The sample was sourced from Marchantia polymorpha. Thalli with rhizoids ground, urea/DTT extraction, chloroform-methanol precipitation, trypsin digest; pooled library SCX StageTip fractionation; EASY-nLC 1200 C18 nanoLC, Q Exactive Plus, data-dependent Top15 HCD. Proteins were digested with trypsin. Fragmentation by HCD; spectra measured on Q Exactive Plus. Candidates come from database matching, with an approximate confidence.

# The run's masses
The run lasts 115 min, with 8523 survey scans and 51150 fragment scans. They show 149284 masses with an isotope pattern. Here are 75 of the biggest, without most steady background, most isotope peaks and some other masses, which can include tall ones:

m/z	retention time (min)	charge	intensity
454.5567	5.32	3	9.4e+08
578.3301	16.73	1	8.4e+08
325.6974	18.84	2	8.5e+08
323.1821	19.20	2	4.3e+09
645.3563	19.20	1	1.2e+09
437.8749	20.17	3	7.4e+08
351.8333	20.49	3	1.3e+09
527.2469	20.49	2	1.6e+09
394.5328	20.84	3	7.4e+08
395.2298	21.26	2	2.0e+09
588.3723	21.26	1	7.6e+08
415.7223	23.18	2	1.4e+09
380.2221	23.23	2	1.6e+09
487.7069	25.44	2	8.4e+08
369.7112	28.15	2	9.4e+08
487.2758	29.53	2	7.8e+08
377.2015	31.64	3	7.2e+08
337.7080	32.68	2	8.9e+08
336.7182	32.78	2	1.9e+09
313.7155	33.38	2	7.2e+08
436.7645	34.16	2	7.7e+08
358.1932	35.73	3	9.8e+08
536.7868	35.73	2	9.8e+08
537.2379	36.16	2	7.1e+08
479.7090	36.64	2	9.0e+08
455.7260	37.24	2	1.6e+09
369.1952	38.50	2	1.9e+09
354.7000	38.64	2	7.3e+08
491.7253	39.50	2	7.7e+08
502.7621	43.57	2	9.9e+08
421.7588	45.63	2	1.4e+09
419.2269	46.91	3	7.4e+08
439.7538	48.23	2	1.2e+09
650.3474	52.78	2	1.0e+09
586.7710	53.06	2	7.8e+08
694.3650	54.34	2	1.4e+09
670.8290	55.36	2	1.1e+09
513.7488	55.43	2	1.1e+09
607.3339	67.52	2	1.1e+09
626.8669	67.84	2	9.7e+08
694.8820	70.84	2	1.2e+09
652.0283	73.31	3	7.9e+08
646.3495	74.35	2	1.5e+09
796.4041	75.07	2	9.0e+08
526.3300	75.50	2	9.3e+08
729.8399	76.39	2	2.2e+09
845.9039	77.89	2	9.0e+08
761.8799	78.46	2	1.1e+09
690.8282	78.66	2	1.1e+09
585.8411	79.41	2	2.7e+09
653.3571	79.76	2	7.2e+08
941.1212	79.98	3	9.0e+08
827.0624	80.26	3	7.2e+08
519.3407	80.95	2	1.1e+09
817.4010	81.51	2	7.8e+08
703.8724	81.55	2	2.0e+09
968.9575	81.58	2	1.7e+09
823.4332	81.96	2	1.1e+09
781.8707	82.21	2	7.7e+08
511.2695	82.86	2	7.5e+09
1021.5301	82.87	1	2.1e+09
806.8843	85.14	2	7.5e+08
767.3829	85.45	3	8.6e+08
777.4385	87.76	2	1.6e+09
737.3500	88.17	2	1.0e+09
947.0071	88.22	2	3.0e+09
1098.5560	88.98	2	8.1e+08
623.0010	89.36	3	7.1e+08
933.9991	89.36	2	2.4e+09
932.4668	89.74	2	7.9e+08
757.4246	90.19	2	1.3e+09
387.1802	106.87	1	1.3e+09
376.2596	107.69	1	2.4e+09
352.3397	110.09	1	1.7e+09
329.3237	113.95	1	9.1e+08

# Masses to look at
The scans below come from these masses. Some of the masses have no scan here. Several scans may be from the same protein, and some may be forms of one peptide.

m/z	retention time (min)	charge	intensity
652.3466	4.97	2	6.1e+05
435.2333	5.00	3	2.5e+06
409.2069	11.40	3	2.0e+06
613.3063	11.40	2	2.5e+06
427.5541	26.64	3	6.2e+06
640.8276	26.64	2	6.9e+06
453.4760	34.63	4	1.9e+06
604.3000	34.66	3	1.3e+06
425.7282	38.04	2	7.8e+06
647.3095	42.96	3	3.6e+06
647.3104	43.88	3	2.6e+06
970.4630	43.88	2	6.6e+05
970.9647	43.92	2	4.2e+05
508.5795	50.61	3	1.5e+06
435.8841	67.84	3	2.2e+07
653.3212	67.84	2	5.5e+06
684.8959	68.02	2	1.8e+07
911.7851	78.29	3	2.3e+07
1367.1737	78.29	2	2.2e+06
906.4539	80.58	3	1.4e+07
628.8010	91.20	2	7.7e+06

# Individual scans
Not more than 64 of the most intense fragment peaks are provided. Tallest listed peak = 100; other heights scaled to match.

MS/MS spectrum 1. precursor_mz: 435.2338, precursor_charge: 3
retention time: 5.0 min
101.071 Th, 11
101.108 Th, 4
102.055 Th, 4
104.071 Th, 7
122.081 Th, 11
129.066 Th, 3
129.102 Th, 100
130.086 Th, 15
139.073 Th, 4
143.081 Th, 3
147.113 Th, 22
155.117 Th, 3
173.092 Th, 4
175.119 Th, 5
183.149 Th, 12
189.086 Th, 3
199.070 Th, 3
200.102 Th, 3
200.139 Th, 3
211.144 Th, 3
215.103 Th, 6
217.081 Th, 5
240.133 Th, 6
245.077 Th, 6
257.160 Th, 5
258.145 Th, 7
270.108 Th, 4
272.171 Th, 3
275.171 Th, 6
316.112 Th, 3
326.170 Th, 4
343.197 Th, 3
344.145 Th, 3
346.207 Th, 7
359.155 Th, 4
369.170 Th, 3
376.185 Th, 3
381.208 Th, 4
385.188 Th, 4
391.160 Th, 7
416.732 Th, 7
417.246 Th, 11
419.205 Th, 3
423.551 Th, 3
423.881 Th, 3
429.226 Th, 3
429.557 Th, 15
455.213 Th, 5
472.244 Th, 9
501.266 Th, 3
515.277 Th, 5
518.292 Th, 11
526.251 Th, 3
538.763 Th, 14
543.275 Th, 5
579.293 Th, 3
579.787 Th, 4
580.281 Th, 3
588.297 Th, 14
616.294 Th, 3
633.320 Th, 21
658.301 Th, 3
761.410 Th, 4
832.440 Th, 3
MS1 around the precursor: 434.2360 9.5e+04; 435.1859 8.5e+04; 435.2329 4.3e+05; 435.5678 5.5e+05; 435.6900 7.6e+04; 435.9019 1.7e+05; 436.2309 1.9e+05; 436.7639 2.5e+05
Peak identities: 147.113 y1, 275.171 y2, 346.207 y3, 417.246 y4, 518.292 y5, 633.320 y6, 761.410 y7, 381.208 y7^2+, 832.440 y8, 416.732 y8^2+, 538.763 y10^2+, 588.297 y11^2+, 343.197 b3, 472.244 b4, 543.275 b5, 579.293 b11^2+, 129.102 y1-H2O, 130.086 y1-NH3, 257.160 y2-H2O, 258.145 y2-NH3, 501.266 y5-NH3, 616.294 y6-NH3, 579.787 y11-NH3^2+, 211.144 b2-NH3, 326.170 b3-NH3, 455.213 b4-NH3, 526.251 b5-NH3, 385.188 b7-NH3^2+, 101.108 a1, 429.226 p-H2O^3+, 429.557 p-NH3^3+, 143.081 AA internal, 173.092 TA internal, 189.086 DT-CO internal, 199.070 DT-H2O internal, 200.102 AQ internal, 200.139 AK internal, 215.103 VD internal, 217.081 DT internal, 245.077 DE internal, 316.112 DEA internal, 344.145 VDE internal, 359.155 DTAA internal, 101.071 imm(Q), 102.055 imm(E)
Peptide: KVDEAKDTAAQK
Conf.: secure, 99%

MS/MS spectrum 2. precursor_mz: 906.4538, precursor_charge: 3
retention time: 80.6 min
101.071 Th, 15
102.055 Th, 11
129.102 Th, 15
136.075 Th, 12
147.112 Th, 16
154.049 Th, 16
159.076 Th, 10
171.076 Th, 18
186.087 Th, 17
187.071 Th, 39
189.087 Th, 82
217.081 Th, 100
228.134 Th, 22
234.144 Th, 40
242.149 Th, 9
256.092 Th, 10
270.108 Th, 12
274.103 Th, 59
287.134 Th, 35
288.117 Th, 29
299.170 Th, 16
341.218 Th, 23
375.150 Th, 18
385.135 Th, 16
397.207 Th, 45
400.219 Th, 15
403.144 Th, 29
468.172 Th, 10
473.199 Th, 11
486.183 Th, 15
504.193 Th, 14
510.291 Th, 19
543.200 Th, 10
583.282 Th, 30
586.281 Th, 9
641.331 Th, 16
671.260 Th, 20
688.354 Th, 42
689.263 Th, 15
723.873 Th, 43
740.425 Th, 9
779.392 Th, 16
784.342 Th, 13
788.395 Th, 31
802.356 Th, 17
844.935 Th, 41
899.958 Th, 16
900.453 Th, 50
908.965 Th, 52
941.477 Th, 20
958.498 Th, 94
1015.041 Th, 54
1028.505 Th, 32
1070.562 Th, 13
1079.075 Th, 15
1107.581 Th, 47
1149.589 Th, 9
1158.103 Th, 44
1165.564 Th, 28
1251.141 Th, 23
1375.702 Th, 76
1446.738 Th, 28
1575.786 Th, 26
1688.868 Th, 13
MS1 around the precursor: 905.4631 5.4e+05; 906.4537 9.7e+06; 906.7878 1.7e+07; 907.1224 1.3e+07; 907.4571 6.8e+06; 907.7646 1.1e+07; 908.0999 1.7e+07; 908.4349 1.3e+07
Peak identities: 147.112 y1, 234.144 y2, 397.207 y3, 510.291 y4, 641.331 y5, 941.477 y8, 1028.505 y9, 1165.564 y10, 583.282 y10^2+, 1375.702 y12, 688.354 y12^2+, 1446.738 y13, 723.873 y13^2+, 1575.786 y14, 788.395 y14^2+, 1688.868 y15, 844.935 y15^2+, 908.965 y16^2+, 958.498 y17^2+, 1015.041 y18^2+, 1079.075 y19^2+, 1107.581 y20^2+, 1158.103 y21^2+, 1251.141 y23^2+, 217.081 b2, 274.103 b3, 403.144 b4, 504.193 b5, 802.356 b8, 129.102 y1-H2O, 779.392 y14-H2O^2+, 899.958 y16-H2O^2+, 1070.562 y19-NH3^2+, 1149.589 y21-NH3^2+, 256.092 b3-H2O, 385.135 b4-H2O, 486.183 b5-H2O, 543.200 b6-H2O, 671.260 b7-H2O, 784.342 b8-H2O, 189.087 a2, 375.150 a4, 900.453 p-H2O^3+, 159.076 TG internal, 186.087 GQ internal, 187.071 EG internal, 228.134 VQ internal, 242.149 QI internal, 270.108 GET-H2O internal, 287.134 TGQ internal, 288.117 GET internal, 299.170 GQI internal, 341.218 QIV internal, 400.219 TGQI internal, 101.071 imm(Q), 102.055 imm(E), 136.075 imm(Y)
Peptide: SEGETGQIVQIEAPIHSSNVMLYSK
Conf.: secure, 99%

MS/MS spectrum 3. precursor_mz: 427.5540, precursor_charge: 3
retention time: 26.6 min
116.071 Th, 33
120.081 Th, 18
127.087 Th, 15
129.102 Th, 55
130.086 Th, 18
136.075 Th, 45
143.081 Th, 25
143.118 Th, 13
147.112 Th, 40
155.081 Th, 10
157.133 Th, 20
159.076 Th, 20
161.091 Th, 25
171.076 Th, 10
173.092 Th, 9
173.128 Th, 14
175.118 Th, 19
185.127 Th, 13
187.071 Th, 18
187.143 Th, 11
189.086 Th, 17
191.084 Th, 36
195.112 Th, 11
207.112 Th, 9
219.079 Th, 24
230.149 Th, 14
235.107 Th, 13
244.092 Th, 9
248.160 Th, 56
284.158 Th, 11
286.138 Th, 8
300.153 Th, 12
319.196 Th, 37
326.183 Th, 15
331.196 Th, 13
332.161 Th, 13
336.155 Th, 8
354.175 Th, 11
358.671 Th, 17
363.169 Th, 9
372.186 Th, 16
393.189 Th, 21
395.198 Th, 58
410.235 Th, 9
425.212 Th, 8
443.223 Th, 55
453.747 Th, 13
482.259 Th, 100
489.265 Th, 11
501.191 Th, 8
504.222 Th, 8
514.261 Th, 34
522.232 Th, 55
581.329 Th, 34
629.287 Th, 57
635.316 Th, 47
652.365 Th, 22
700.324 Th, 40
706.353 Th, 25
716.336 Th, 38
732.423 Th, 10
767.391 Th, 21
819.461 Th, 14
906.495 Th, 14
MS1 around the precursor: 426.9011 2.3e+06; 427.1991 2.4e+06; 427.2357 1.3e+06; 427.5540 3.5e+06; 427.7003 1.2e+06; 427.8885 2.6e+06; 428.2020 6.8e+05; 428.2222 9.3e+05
Peak identities: 147.112 y1, 248.160 y2, 319.196 y3, 482.259 y4, 581.329 y5, 652.365 y6, 767.391 y7, 372.186 b4, 443.223 b5, 514.261 b6, 629.287 b7, 700.324 b8, 129.102 y1-H2O, 130.086 y1-NH3, 230.149 y2-H2O, 116.071 y2-NH3^2+, 120.081 b3-H2O^2+, 354.175 b4-H2O, 425.212 b5-H2O, 143.081 AA internal, 155.081 AT-H2O internal, 159.076 DA-CO internal, 173.092 AT internal, 187.071 DA internal, 207.112 YA-CO internal, 235.107 YA internal, 244.092 AGD internal, 286.138 DAV internal, 336.155 YAT internal, 136.075 imm(Y)
Peptide: KAGDAADAVYATK
Conf.: secure, 99%

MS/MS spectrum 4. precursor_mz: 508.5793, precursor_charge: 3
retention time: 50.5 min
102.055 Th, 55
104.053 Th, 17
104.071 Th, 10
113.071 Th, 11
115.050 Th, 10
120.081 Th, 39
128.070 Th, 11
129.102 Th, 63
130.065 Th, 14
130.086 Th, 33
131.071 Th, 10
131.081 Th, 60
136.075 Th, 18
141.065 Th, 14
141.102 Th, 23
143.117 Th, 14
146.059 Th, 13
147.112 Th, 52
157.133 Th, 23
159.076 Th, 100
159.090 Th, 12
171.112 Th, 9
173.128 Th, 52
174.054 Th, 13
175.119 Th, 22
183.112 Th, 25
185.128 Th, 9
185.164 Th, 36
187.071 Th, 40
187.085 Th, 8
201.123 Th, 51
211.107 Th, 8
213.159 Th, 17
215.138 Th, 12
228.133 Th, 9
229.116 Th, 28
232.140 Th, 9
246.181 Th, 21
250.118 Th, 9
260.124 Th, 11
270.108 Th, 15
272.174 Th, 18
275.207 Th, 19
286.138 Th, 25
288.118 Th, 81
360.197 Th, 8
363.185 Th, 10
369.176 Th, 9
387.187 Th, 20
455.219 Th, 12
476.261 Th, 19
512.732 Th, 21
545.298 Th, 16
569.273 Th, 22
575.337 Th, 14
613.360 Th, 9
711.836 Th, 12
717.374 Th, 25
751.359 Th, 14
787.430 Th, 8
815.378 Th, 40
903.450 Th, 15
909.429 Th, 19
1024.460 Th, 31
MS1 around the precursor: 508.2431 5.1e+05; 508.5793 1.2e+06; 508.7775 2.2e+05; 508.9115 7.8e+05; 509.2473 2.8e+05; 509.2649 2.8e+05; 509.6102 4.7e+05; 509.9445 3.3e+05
Peak identities: 147.112 y1, 275.207 y2, 751.359 y5, 909.429 y7, 455.219 y7^2+, 1024.460 y8, 512.732 y8^2+, 569.273 y9^2+, 711.836 y12^2+, 159.076 b2, 288.118 b3, 387.187 b4, 129.102 y1-H2O, 130.086 y1-NH3, 141.065 b2-H2O, 270.108 b3-H2O, 369.176 b4-H2O, 131.081 a2, 260.124 a3, 286.138 GEV internal, 102.055 imm(E), 159.090 imm(W)
Peptide: TGEVIDSAEEW[+31.9898]KK
Conf.: probable, 85%

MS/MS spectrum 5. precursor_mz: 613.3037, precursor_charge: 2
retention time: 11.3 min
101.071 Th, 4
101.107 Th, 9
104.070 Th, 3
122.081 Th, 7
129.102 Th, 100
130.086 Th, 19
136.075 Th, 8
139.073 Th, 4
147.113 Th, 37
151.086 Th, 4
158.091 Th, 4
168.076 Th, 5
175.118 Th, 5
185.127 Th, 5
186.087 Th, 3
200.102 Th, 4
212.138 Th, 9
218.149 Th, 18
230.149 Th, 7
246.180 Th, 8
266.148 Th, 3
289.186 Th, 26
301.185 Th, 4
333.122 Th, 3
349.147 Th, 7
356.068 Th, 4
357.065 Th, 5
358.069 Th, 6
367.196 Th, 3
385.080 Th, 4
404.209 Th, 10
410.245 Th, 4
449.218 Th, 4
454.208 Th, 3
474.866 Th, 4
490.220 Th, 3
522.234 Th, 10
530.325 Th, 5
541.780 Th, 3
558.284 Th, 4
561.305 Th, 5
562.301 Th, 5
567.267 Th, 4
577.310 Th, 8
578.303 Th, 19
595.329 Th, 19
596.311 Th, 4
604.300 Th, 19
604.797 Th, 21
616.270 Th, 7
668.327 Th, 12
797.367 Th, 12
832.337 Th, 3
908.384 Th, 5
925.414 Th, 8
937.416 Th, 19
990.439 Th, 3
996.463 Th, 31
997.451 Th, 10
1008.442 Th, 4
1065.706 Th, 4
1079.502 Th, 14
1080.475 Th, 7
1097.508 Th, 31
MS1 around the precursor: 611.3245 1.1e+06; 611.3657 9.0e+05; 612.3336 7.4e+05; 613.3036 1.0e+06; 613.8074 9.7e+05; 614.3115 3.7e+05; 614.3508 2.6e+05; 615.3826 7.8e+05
Peak identities: 147.113 y1, 218.149 y2, 289.186 y3, 404.209 y4, 567.267 y5, 668.327 y6, 797.367 y7, 925.414 y8, 996.463 y9, 1097.508 y10, 230.149 b2, 301.185 b3, 558.284 b5, 937.416 b8, 1079.502 b10, 129.102 y1-H2O, 130.086 y1-NH3, 908.384 y8-NH3, 454.208 y8-H2O^2+, 490.220 y9-NH3^2+, 1080.475 y10-NH3, 212.138 b2-H2O, 990.439 b9-H2O, 101.107 a1, 604.300 p-H2O^2+, 604.797 p-NH3^2+, 200.102 AQ internal, 101.071 imm(Q), 136.075 imm(Y)
Peptide: KTAQETYDAAK
Conf.: probable, 90%

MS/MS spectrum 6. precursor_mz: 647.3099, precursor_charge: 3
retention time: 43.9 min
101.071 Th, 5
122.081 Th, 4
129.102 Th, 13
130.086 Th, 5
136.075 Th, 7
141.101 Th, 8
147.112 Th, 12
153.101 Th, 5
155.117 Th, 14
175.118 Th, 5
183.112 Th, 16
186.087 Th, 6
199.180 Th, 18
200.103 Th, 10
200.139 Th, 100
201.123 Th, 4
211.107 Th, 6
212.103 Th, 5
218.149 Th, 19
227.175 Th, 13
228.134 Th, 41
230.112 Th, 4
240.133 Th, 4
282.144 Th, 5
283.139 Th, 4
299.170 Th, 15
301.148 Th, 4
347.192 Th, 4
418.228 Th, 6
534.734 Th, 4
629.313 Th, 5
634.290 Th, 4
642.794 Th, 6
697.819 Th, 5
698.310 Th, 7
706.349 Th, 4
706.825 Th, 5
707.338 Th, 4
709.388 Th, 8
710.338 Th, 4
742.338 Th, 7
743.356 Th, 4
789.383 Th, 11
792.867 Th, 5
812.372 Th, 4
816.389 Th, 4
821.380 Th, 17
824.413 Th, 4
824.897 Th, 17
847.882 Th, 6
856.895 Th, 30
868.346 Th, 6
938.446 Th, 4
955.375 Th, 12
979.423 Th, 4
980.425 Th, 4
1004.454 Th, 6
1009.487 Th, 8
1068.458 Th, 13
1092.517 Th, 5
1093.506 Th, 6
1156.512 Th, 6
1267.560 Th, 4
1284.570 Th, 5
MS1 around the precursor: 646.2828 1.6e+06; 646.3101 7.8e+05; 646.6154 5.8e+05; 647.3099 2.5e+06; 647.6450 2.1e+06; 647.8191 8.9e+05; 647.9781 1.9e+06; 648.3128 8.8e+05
Peak identities: 147.112 y1, 218.149 y2, 347.192 y3, 418.228 y4, 709.388 y6, 824.413 y7, 938.446 y8, 1009.487 y9, 642.794 y11^2+, 706.825 y12^2+, 742.338 y13^2+, 792.867 y14^2+, 821.380 y15^2+, 856.895 y16^2+, 228.134 b2, 299.170 b3, 129.102 y1-H2O, 130.086 y1-NH3, 201.123 y2-NH3, 1267.560 y11-NH3, 634.290 y11-NH3^2+, 697.819 y12-H2O^2+, 698.310 y12-NH3^2+, 789.383 y15-CH4SO^2+, 812.372 y15-H2O^2+, 824.897 y16-CH4SO^2+, 847.882 y16-H2O^2+, 211.107 b2-NH3, 282.144 b3-NH3, 200.139 a2, 186.087 AN internal, 200.103 AQ internal, 212.103 AGT-H2O internal, 230.112 AGT internal, 283.139 TAQ-H2O internal, 301.148 TAQ internal, 101.071 imm(Q), 136.075 imm(Y)
Peptide: NLAGTAQQM[+15.9949]ANDKYAEAK
Conf.: secure, 99%

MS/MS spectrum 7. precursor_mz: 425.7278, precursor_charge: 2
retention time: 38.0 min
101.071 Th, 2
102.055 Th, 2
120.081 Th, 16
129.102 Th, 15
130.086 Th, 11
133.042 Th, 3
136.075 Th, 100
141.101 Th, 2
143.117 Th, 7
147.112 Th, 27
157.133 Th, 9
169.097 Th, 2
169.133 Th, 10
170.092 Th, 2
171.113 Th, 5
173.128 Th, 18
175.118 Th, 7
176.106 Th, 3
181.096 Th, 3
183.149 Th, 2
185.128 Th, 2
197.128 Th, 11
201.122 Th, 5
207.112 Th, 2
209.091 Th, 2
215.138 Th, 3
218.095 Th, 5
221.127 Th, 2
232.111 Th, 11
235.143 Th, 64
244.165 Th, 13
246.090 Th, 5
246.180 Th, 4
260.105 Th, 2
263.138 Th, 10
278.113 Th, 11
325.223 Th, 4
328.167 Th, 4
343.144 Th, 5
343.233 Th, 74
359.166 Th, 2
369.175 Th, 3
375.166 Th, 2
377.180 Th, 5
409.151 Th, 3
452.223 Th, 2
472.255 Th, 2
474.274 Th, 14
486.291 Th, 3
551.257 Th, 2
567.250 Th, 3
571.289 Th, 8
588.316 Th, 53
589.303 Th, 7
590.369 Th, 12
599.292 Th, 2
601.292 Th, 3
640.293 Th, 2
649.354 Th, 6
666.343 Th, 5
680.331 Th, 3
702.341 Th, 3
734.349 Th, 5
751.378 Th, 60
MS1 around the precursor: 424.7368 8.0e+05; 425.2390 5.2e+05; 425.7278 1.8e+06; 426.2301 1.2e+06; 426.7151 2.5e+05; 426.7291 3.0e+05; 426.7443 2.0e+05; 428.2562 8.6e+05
Peak identities: 147.112 y1, 246.180 y2, 343.233 y3, 474.274 y4, 588.316 y5, 751.378 y6, 263.138 b2, 377.180 b3, 129.102 y1-H2O, 130.086 y1-NH3, 325.223 y3-H2O, 571.289 y5-NH3, 734.349 y6-NH3, 359.166 b3-H2O, 235.143 a2, 169.133 PV-CO internal, 197.128 PV internal, 218.095 NM-CO internal, 246.090 NM internal, 278.113 YN internal, 328.167 MPV internal, 343.144 NMP internal, 409.151 YNM internal, 136.075 imm(Y)
Peptide: VYNMPVK
Conf.: secure, 99%

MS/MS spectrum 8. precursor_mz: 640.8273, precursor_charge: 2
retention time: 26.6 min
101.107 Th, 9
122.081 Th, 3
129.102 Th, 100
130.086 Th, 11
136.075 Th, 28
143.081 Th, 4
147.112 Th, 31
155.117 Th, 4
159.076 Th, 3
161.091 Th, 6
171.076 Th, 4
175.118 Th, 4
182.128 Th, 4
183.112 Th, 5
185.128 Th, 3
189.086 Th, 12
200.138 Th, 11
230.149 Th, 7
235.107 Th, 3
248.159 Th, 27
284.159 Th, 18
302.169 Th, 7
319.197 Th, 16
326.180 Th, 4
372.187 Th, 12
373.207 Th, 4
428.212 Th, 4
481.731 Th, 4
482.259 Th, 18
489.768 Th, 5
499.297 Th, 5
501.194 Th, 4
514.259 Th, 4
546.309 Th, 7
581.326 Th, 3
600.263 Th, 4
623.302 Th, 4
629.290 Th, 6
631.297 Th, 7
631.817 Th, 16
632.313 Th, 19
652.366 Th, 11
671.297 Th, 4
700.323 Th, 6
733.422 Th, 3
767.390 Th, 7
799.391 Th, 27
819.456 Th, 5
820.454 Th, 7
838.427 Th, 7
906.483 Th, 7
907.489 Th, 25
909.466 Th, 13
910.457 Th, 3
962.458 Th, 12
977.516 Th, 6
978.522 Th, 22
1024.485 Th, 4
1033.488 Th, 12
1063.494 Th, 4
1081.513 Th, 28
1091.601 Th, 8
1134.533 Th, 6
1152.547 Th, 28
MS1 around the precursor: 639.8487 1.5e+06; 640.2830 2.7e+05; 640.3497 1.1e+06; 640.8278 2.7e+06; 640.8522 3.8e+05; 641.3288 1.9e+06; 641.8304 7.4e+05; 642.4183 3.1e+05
Same neutral mass as scan 3, in a different charge state and at about the same time. Recurring here: that scan's b8, y1, y2, y3, y4, y5, y6 and y7.
Peak identities: 147.112 y1, 248.159 y2, 319.197 y3, 482.259 y4, 581.326 y5, 652.366 y6, 767.390 y7, 838.427 y8, 909.466 y9, 1024.485 y10, 1081.513 y11, 1152.547 y12, 200.138 b2, 372.187 b4, 514.259 b6, 629.290 b7, 700.323 b8, 799.391 b9, 962.458 b10, 481.731 b10^2+, 1033.488 b11, 1134.533 b12, 129.102 y1-H2O, 130.086 y1-NH3, 230.149 y2-H2O, 302.169 y3-NH3, 1063.494 y11-H2O, 182.128 b2-H2O, 183.112 b2-NH3, 101.107 a1, 631.817 p-H2O^2+, 632.313 p-NH3^2+, 143.081 AA internal, 235.107 YA internal, 136.075 imm(Y)
Peptide: KAGDAADAVYATK
Conf.: secure, 99%
Another precursor seems to contribute: STLASSSDAALKK [z=2] - 189.086 b2, 373.207 b4, 819.456 y8, 906.483 y9, 977.516 y10

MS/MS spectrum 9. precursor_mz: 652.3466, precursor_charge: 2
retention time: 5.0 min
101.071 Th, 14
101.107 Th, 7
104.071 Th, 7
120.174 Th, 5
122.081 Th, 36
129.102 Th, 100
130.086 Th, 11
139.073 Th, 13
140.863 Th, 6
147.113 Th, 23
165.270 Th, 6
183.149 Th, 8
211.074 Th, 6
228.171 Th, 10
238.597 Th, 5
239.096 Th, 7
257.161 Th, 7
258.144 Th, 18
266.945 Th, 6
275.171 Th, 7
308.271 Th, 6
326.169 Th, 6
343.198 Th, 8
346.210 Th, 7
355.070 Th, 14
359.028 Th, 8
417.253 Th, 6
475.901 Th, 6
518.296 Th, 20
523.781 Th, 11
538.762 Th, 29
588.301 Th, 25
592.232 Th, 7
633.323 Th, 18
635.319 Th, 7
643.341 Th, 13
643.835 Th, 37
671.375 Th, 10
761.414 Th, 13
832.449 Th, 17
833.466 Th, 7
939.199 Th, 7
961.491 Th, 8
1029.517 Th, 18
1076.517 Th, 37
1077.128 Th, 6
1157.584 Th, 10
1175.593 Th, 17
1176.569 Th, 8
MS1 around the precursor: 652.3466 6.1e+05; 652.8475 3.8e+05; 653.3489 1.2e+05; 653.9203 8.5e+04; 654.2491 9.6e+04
The same neutral mass as scan 1, in a different charge state and at about the same time. The peaks in common include that scan's y2, y3, y5, y6, y7, y8, y10^2+ and y11^2+.
Peak identities: 147.113 y1, 275.171 y2, 346.210 y3, 518.296 y5, 633.323 y6, 761.414 y7, 832.449 y8, 961.491 y9, 1076.517 y10, 538.762 y10^2+, 1175.593 y11, 588.301 y11^2+, 228.171 b2, 343.198 b3, 671.375 b6, 1029.517 b10, 1157.584 b11, 129.102 y1-H2O, 130.086 y1-NH3, 257.161 y2-H2O, 258.144 y2-NH3, 326.169 b3-NH3, 101.107 a1, 643.341 p-H2O^2+, 643.835 p-NH3^2+, 101.071 imm(Q)
Peptide: KVDEAKDTAAQK
Conf.: secure, 99%

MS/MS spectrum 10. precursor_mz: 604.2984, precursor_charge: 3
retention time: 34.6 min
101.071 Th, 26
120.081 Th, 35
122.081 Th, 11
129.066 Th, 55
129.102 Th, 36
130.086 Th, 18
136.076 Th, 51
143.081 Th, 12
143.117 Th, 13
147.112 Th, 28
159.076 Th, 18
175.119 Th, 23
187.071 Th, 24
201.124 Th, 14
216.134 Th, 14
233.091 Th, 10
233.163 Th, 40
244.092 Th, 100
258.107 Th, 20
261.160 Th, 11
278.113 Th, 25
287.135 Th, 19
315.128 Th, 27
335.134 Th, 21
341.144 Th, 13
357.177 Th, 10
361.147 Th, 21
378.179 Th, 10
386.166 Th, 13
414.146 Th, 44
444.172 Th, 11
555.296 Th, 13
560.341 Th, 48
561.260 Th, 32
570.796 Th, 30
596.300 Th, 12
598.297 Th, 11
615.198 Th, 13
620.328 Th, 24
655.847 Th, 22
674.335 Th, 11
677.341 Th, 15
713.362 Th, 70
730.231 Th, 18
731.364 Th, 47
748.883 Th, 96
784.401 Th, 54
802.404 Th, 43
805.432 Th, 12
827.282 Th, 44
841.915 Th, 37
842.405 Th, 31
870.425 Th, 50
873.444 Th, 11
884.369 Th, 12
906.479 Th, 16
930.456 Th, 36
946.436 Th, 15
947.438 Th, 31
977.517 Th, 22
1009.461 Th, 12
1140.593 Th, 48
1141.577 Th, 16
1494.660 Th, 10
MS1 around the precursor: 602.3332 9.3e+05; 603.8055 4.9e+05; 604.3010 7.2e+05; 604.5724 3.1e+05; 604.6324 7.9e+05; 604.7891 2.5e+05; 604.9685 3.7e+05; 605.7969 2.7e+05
Peak identities: 147.112 y1, 677.341 y6, 805.432 y7, 906.479 y8, 977.517 y9, 1140.593 y10, 570.796 y10^2+, 620.328 y11^2+, 655.847 y12^2+, 713.362 y13^2+, 748.883 y14^2+, 784.401 y15^2+, 841.915 y16^2+, 870.425 y17^2+, 129.066 b2, 244.092 b3, 315.128 b4, 386.166 b5, 129.102 y1-H2O, 130.086 y1-NH3, 101.071 a2, 287.135 a4, 598.297 p-H2O^3+, 143.081 AA internal, 159.076 AS internal, 187.071 DA internal, 216.134 SK internal, 258.107 DAA internal, 357.177 ADAV internal, 136.076 imm(Y)
Peptide: AGDAADAVYATKDEASKK
Conf.: secure, 99%

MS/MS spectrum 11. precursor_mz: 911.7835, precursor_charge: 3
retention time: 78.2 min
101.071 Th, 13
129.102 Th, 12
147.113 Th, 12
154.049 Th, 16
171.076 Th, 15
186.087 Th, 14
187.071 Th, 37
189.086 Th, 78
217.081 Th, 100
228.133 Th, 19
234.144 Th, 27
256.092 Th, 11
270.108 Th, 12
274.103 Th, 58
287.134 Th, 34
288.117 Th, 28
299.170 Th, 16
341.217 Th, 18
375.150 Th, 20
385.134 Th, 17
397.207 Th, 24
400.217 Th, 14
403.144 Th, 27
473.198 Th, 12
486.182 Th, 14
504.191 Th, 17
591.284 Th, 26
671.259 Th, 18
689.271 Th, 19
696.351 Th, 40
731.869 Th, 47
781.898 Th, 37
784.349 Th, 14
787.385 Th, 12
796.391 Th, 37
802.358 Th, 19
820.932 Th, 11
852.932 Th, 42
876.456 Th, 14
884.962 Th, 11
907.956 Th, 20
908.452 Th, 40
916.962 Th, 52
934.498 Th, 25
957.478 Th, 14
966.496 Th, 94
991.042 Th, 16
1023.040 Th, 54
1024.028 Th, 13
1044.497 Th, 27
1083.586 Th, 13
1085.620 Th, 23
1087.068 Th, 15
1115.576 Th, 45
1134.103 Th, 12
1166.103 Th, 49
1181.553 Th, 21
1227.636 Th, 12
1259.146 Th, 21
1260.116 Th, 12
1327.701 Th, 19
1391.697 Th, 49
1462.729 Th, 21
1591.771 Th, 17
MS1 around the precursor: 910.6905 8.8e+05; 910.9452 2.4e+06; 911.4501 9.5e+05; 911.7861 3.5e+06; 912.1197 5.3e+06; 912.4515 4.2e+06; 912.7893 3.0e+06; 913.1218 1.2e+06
Compared with scan 2, this peptide measures about 15.99 Da heavier. The peaks in common include that scan's b2, b3, b4, b5, b8, y1, y2 and y3. Moved by the same mass, divided by the ion's charge: that scan's y8 to 957.478, y9 to 1044.497, y10 to 1181.553, y10^2+ to 591.284, y12 to 1391.697.
Peak identities: 147.113 y1, 234.144 y2, 397.207 y3, 957.478 y8, 1044.497 y9, 1181.553 y10, 591.284 y10^2+, 1391.697 y12, 696.351 y12^2+, 1462.729 y13, 731.869 y13^2+, 1591.771 y14, 796.391 y14^2+, 852.932 y15^2+, 916.962 y16^2+, 966.496 y17^2+, 1023.040 y18^2+, 1087.068 y19^2+, 1115.576 y20^2+, 1166.103 y21^2+, 217.081 b2, 274.103 b3, 403.144 b4, 504.191 b5, 689.271 b7, 802.358 b8, 129.102 y1-H2O, 1327.701 y12-CH4SO, 787.385 y14-H2O^2+, 820.932 y15-CH4SO^2+, 884.962 y16-CH4SO^2+, 907.956 y16-H2O^2+, 908.452 y16-NH3^2+, 934.498 y17-CH4SO^2+, 991.042 y18-CH4SO^2+, 1083.586 y20-CH4SO^2+, 1134.103 y21-CH4SO^2+, 256.092 b3-H2O, 385.134 b4-H2O, 486.182 b5-H2O, 671.259 b7-H2O, 784.349 b8-H2O, 189.086 a2, 375.150 a4, 186.087 GQ internal, 187.071 EG internal, 228.133 VQ internal, 270.108 GET-H2O internal, 287.134 TGQ internal, 288.117 GET internal, 299.170 GQI internal, 341.217 QIV internal, 400.217 TGQI internal, 101.071 imm(Q)
Peptide: SEGETGQIVQIEAPIHSSNVM[+15.9949]LYSK
Conf.: secure, 99%

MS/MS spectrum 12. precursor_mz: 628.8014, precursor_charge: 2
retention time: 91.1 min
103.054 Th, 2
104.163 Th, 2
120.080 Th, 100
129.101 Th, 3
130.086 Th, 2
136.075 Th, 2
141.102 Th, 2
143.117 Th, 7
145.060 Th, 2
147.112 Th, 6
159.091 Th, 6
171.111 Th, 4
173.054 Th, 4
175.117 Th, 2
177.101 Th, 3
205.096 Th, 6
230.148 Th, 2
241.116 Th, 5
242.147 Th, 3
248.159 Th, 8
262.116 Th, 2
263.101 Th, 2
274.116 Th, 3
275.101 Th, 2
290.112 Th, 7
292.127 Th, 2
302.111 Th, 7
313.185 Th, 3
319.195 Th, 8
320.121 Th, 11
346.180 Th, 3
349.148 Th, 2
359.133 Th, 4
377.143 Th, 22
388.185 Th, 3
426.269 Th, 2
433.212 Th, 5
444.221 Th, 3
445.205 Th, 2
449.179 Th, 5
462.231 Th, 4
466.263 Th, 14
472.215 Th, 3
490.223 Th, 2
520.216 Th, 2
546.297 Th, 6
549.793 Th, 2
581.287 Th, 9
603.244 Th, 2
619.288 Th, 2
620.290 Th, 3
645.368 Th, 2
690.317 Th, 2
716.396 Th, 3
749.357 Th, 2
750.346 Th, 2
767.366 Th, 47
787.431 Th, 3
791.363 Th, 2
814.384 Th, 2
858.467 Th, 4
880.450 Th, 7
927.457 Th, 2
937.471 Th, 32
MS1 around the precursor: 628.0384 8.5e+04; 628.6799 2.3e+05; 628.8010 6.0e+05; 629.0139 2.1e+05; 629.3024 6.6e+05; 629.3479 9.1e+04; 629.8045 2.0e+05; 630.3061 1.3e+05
Peak identities: 147.112 y1, 248.159 y2, 319.195 y3, 466.263 y4, 581.287 y5, 767.366 y6, 880.450 y7, 937.471 y8, 173.054 b2, 320.121 b3, 377.143 b4, 490.223 b5, 129.101 y1-H2O, 130.086 y1-NH3, 230.148 y2-H2O, 749.357 y6-H2O, 750.346 y6-NH3, 302.111 b3-H2O, 359.133 b4-H2O, 472.215 b5-H2O, 145.060 a2, 292.127 a3, 349.148 a4, 462.231 a5, 177.101 GF-CO internal, 205.096 GF internal, 262.116 GFG internal, 263.101 DF internal, 449.179 WDF internal, 520.216 WDFA internal, 120.080 imm(F), 159.091 imm(W)
Peptide: DGFGIWDFATK
Conf.: secure, 99%
Another precursor seems to contribute: VAAAIADSDIVAAAVLSGNR [z=3] - 171.111 b2, 175.117 y1, 242.147 b3, 313.185 b4, 346.180 y3, 426.269 b5, 433.212 y4, 546.297 y5, 716.396 y7, 787.431 y8, 814.384 b9, 858.467 y9

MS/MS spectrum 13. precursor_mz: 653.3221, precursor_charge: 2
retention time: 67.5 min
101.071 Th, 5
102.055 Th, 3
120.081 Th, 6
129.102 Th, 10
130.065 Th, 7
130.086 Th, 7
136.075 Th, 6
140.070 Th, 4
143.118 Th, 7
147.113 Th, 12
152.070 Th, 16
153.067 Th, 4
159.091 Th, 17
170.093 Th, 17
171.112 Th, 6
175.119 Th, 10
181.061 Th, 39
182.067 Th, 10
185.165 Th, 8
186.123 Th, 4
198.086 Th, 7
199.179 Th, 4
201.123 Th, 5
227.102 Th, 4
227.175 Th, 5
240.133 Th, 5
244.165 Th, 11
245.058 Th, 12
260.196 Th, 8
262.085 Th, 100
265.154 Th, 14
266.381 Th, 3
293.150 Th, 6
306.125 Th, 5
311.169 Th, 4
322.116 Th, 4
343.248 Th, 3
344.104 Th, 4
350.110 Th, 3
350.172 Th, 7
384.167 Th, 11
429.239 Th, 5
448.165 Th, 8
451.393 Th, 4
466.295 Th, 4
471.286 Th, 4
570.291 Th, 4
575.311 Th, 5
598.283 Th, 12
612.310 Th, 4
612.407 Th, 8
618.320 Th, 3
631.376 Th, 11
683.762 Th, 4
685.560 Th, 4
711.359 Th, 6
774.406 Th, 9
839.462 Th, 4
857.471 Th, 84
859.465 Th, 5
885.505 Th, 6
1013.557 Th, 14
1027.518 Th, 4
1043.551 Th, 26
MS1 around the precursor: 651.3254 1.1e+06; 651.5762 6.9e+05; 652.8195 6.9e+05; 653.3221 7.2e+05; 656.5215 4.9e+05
Peak identities: 147.113 y1, 260.196 y2, 631.376 y6, 857.471 y8, 429.239 y8^2+, 1043.551 y9, 262.085 b2, 448.165 b3, 129.102 y1-H2O, 130.086 y1-NH3, 839.462 y8-H2O, 198.086 b2-CH4SO, 245.058 b2-NH3, 384.167 b3-CH4SO, 199.179 IL-CO internal, 227.102 PE internal, 227.175 IL internal, 598.283 PESGNI internal, 102.055 imm(E), 159.091 imm(W)
Peptide: NM[+15.9949]WPESGNILK isolated at M+1
Conf.: secure, 99%

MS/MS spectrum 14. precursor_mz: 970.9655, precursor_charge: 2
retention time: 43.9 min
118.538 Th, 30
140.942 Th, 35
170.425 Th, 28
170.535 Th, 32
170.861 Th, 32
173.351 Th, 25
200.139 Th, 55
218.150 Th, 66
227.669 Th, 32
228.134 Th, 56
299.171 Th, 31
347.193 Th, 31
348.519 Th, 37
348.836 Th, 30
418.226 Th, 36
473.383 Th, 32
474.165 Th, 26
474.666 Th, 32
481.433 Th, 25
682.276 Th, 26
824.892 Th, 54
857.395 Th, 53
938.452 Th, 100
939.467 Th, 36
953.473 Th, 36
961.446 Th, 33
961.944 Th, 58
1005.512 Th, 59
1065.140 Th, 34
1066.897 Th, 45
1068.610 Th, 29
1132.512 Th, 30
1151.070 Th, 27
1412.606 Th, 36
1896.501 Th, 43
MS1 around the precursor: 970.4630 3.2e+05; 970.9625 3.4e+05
Peak identities: 218.150 y2, 347.193 y3, 418.226 y4, 938.452 y8, 228.134 b2, 299.171 b3, 200.139 a2, 961.446 p-H2O^2+, 961.944 p-NH3^2+
Peptide: NLAGTAQQM[+15.9949]ANDKYAEAK isolated at M+1
Conf.: probable, 85%

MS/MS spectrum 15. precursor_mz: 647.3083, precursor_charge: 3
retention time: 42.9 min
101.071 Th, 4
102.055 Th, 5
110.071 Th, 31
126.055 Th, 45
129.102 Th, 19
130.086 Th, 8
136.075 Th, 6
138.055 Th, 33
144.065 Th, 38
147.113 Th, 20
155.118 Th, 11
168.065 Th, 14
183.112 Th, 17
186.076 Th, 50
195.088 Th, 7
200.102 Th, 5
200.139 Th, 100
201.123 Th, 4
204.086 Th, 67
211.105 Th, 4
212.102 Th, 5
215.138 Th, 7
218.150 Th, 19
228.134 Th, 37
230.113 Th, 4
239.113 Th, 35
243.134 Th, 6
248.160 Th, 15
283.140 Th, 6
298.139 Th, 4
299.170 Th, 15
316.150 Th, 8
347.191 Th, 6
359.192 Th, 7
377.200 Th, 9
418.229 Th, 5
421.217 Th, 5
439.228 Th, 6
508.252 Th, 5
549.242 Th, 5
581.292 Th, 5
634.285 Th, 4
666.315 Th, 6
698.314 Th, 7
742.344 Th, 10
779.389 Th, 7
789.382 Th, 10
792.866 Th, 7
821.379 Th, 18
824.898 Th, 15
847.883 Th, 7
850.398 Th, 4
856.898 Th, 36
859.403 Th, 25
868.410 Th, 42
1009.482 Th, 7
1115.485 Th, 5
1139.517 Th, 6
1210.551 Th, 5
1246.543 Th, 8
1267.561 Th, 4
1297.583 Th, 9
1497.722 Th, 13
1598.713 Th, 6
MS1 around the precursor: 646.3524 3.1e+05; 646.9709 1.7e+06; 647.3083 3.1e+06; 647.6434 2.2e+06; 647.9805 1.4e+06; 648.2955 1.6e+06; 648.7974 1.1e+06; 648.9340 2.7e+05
Same precursor as scan 6. Shared peaks include that scan's y1, y2, y3, y4, y13^2+, y14^2+, y15^2+ and y16^2+.
Peak identities: 147.113 y1, 218.150 y2, 347.191 y3, 418.229 y4, 581.292 y5, 742.344 y13^2+, 792.866 y14^2+, 821.379 y15^2+, 856.898 y16^2+, 228.134 b2, 299.170 b3, 129.102 y1-H2O, 130.086 y1-NH3, 201.123 y2-NH3, 1267.561 y11-NH3, 634.285 y11-NH3^2+, 698.314 y12-NH3^2+, 789.382 y15-CH4SO^2+, 824.898 y16-CH4SO^2+, 211.105 b2-NH3, 439.228 b5-H2O, 200.139 a2, 212.102 AGT-H2O internal, 230.113 AGT internal, 101.071 imm(Q), 102.055 imm(E), 136.075 imm(Y)
Peptide: NLAGTAQQM[+15.9949]ANDKYAEAK
Conf.: secure, 99%

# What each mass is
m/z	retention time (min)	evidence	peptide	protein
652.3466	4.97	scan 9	KVDEAKDTAAQK	Uncharacterized protein (A0AAF6BLK4)
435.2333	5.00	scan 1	KVDEAKDTAAQK	Uncharacterized protein (A0AAF6BLK4)
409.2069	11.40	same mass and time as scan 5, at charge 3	KTAQETYDAAK	Uncharacterized protein (A0AAF6BLK4)
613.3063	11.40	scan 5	KTAQETYDAAK	Uncharacterized protein (A0AAF6BLK4)
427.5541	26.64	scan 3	KAGDAADAVYATK	Uncharacterized protein (A0AAF6BLK4)
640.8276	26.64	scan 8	KAGDAADAVYATK	Uncharacterized protein (A0AAF6BLK4)
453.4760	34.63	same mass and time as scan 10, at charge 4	AGDAADAVYATKDEASKK	Uncharacterized protein (A0AAF6BLK4)
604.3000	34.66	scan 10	AGDAADAVYATKDEASKK	Uncharacterized protein (A0AAF6BLK4)
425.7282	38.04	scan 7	VYNMPVK	SMP-30/Gluconolactonase/LRE-like region domain-containing protein (A0A176WNF5)
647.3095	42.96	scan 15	NLAGTAQQM[+15.9949]ANDKYAEAK	Uncharacterized protein (A0AAF6BLK4)
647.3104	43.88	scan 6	NLAGTAQQM[+15.9949]ANDKYAEAK	Uncharacterized protein (A0AAF6BLK4)
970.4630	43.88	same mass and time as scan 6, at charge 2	NLAGTAQQM[+15.9949]ANDKYAEAK	Uncharacterized protein (A0AAF6BLK4)
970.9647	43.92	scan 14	NLAGTAQQM[+15.9949]ANDKYAEAK isolated at M+1	Uncharacterized protein (A0AAF6BLK4)
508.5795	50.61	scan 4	TGEVIDSAEEW[+31.9898]KK	KOW domain-containing protein (A0A176W331)
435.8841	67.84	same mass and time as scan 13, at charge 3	NM[+15.9949]WPESGNILK isolated at M+1	SMP-30/Gluconolactonase/LRE-like region domain-containing protein (A0A176WNF5)
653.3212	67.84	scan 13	NM[+15.9949]WPESGNILK isolated at M+1	SMP-30/Gluconolactonase/LRE-like region domain-containing protein (A0A176WNF5)
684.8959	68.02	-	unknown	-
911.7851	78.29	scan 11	SEGETGQIVQIEAPIHSSNVM[+15.9949]LYSK	KOW domain-containing protein (A0A176W331)
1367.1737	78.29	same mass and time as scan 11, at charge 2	SEGETGQIVQIEAPIHSSNVM[+15.9949]LYSK	KOW domain-containing protein (A0A176W331)
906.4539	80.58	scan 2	SEGETGQIVQIEAPIHSSNVMLYSK	KOW domain-containing protein (A0A176W331)
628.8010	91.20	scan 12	DGFGIWDFATK	SMP-30/Gluconolactonase/LRE-like region domain-containing protein (A0A176WNF5)

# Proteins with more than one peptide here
- Scans 1, 3, 5, 6, 8, 9, 10, 14 and 15: 5 peptides of Uncharacterized protein (Mp_5g23710, A0AAF6BLK4). These scans cover residues 90-101, 155-172, 185-203 and 253-263 of its 319 residues.
- Scans 2, 4 and 11: 2 peptides of KOW domain-containing protein (AXG93_1440s1090, A0A176W331). These scans cover residues 164-188 and 213-225 of its 236 residues.
- Scans 7, 12 and 13: 3 peptides of SMP-30/Gluconolactonase/LRE-like region domain-containing protein (AXG93_4034s1000, A0A176WNF5). These scans cover residues 79-89, 237-243 and 270-280 of its 324 residues.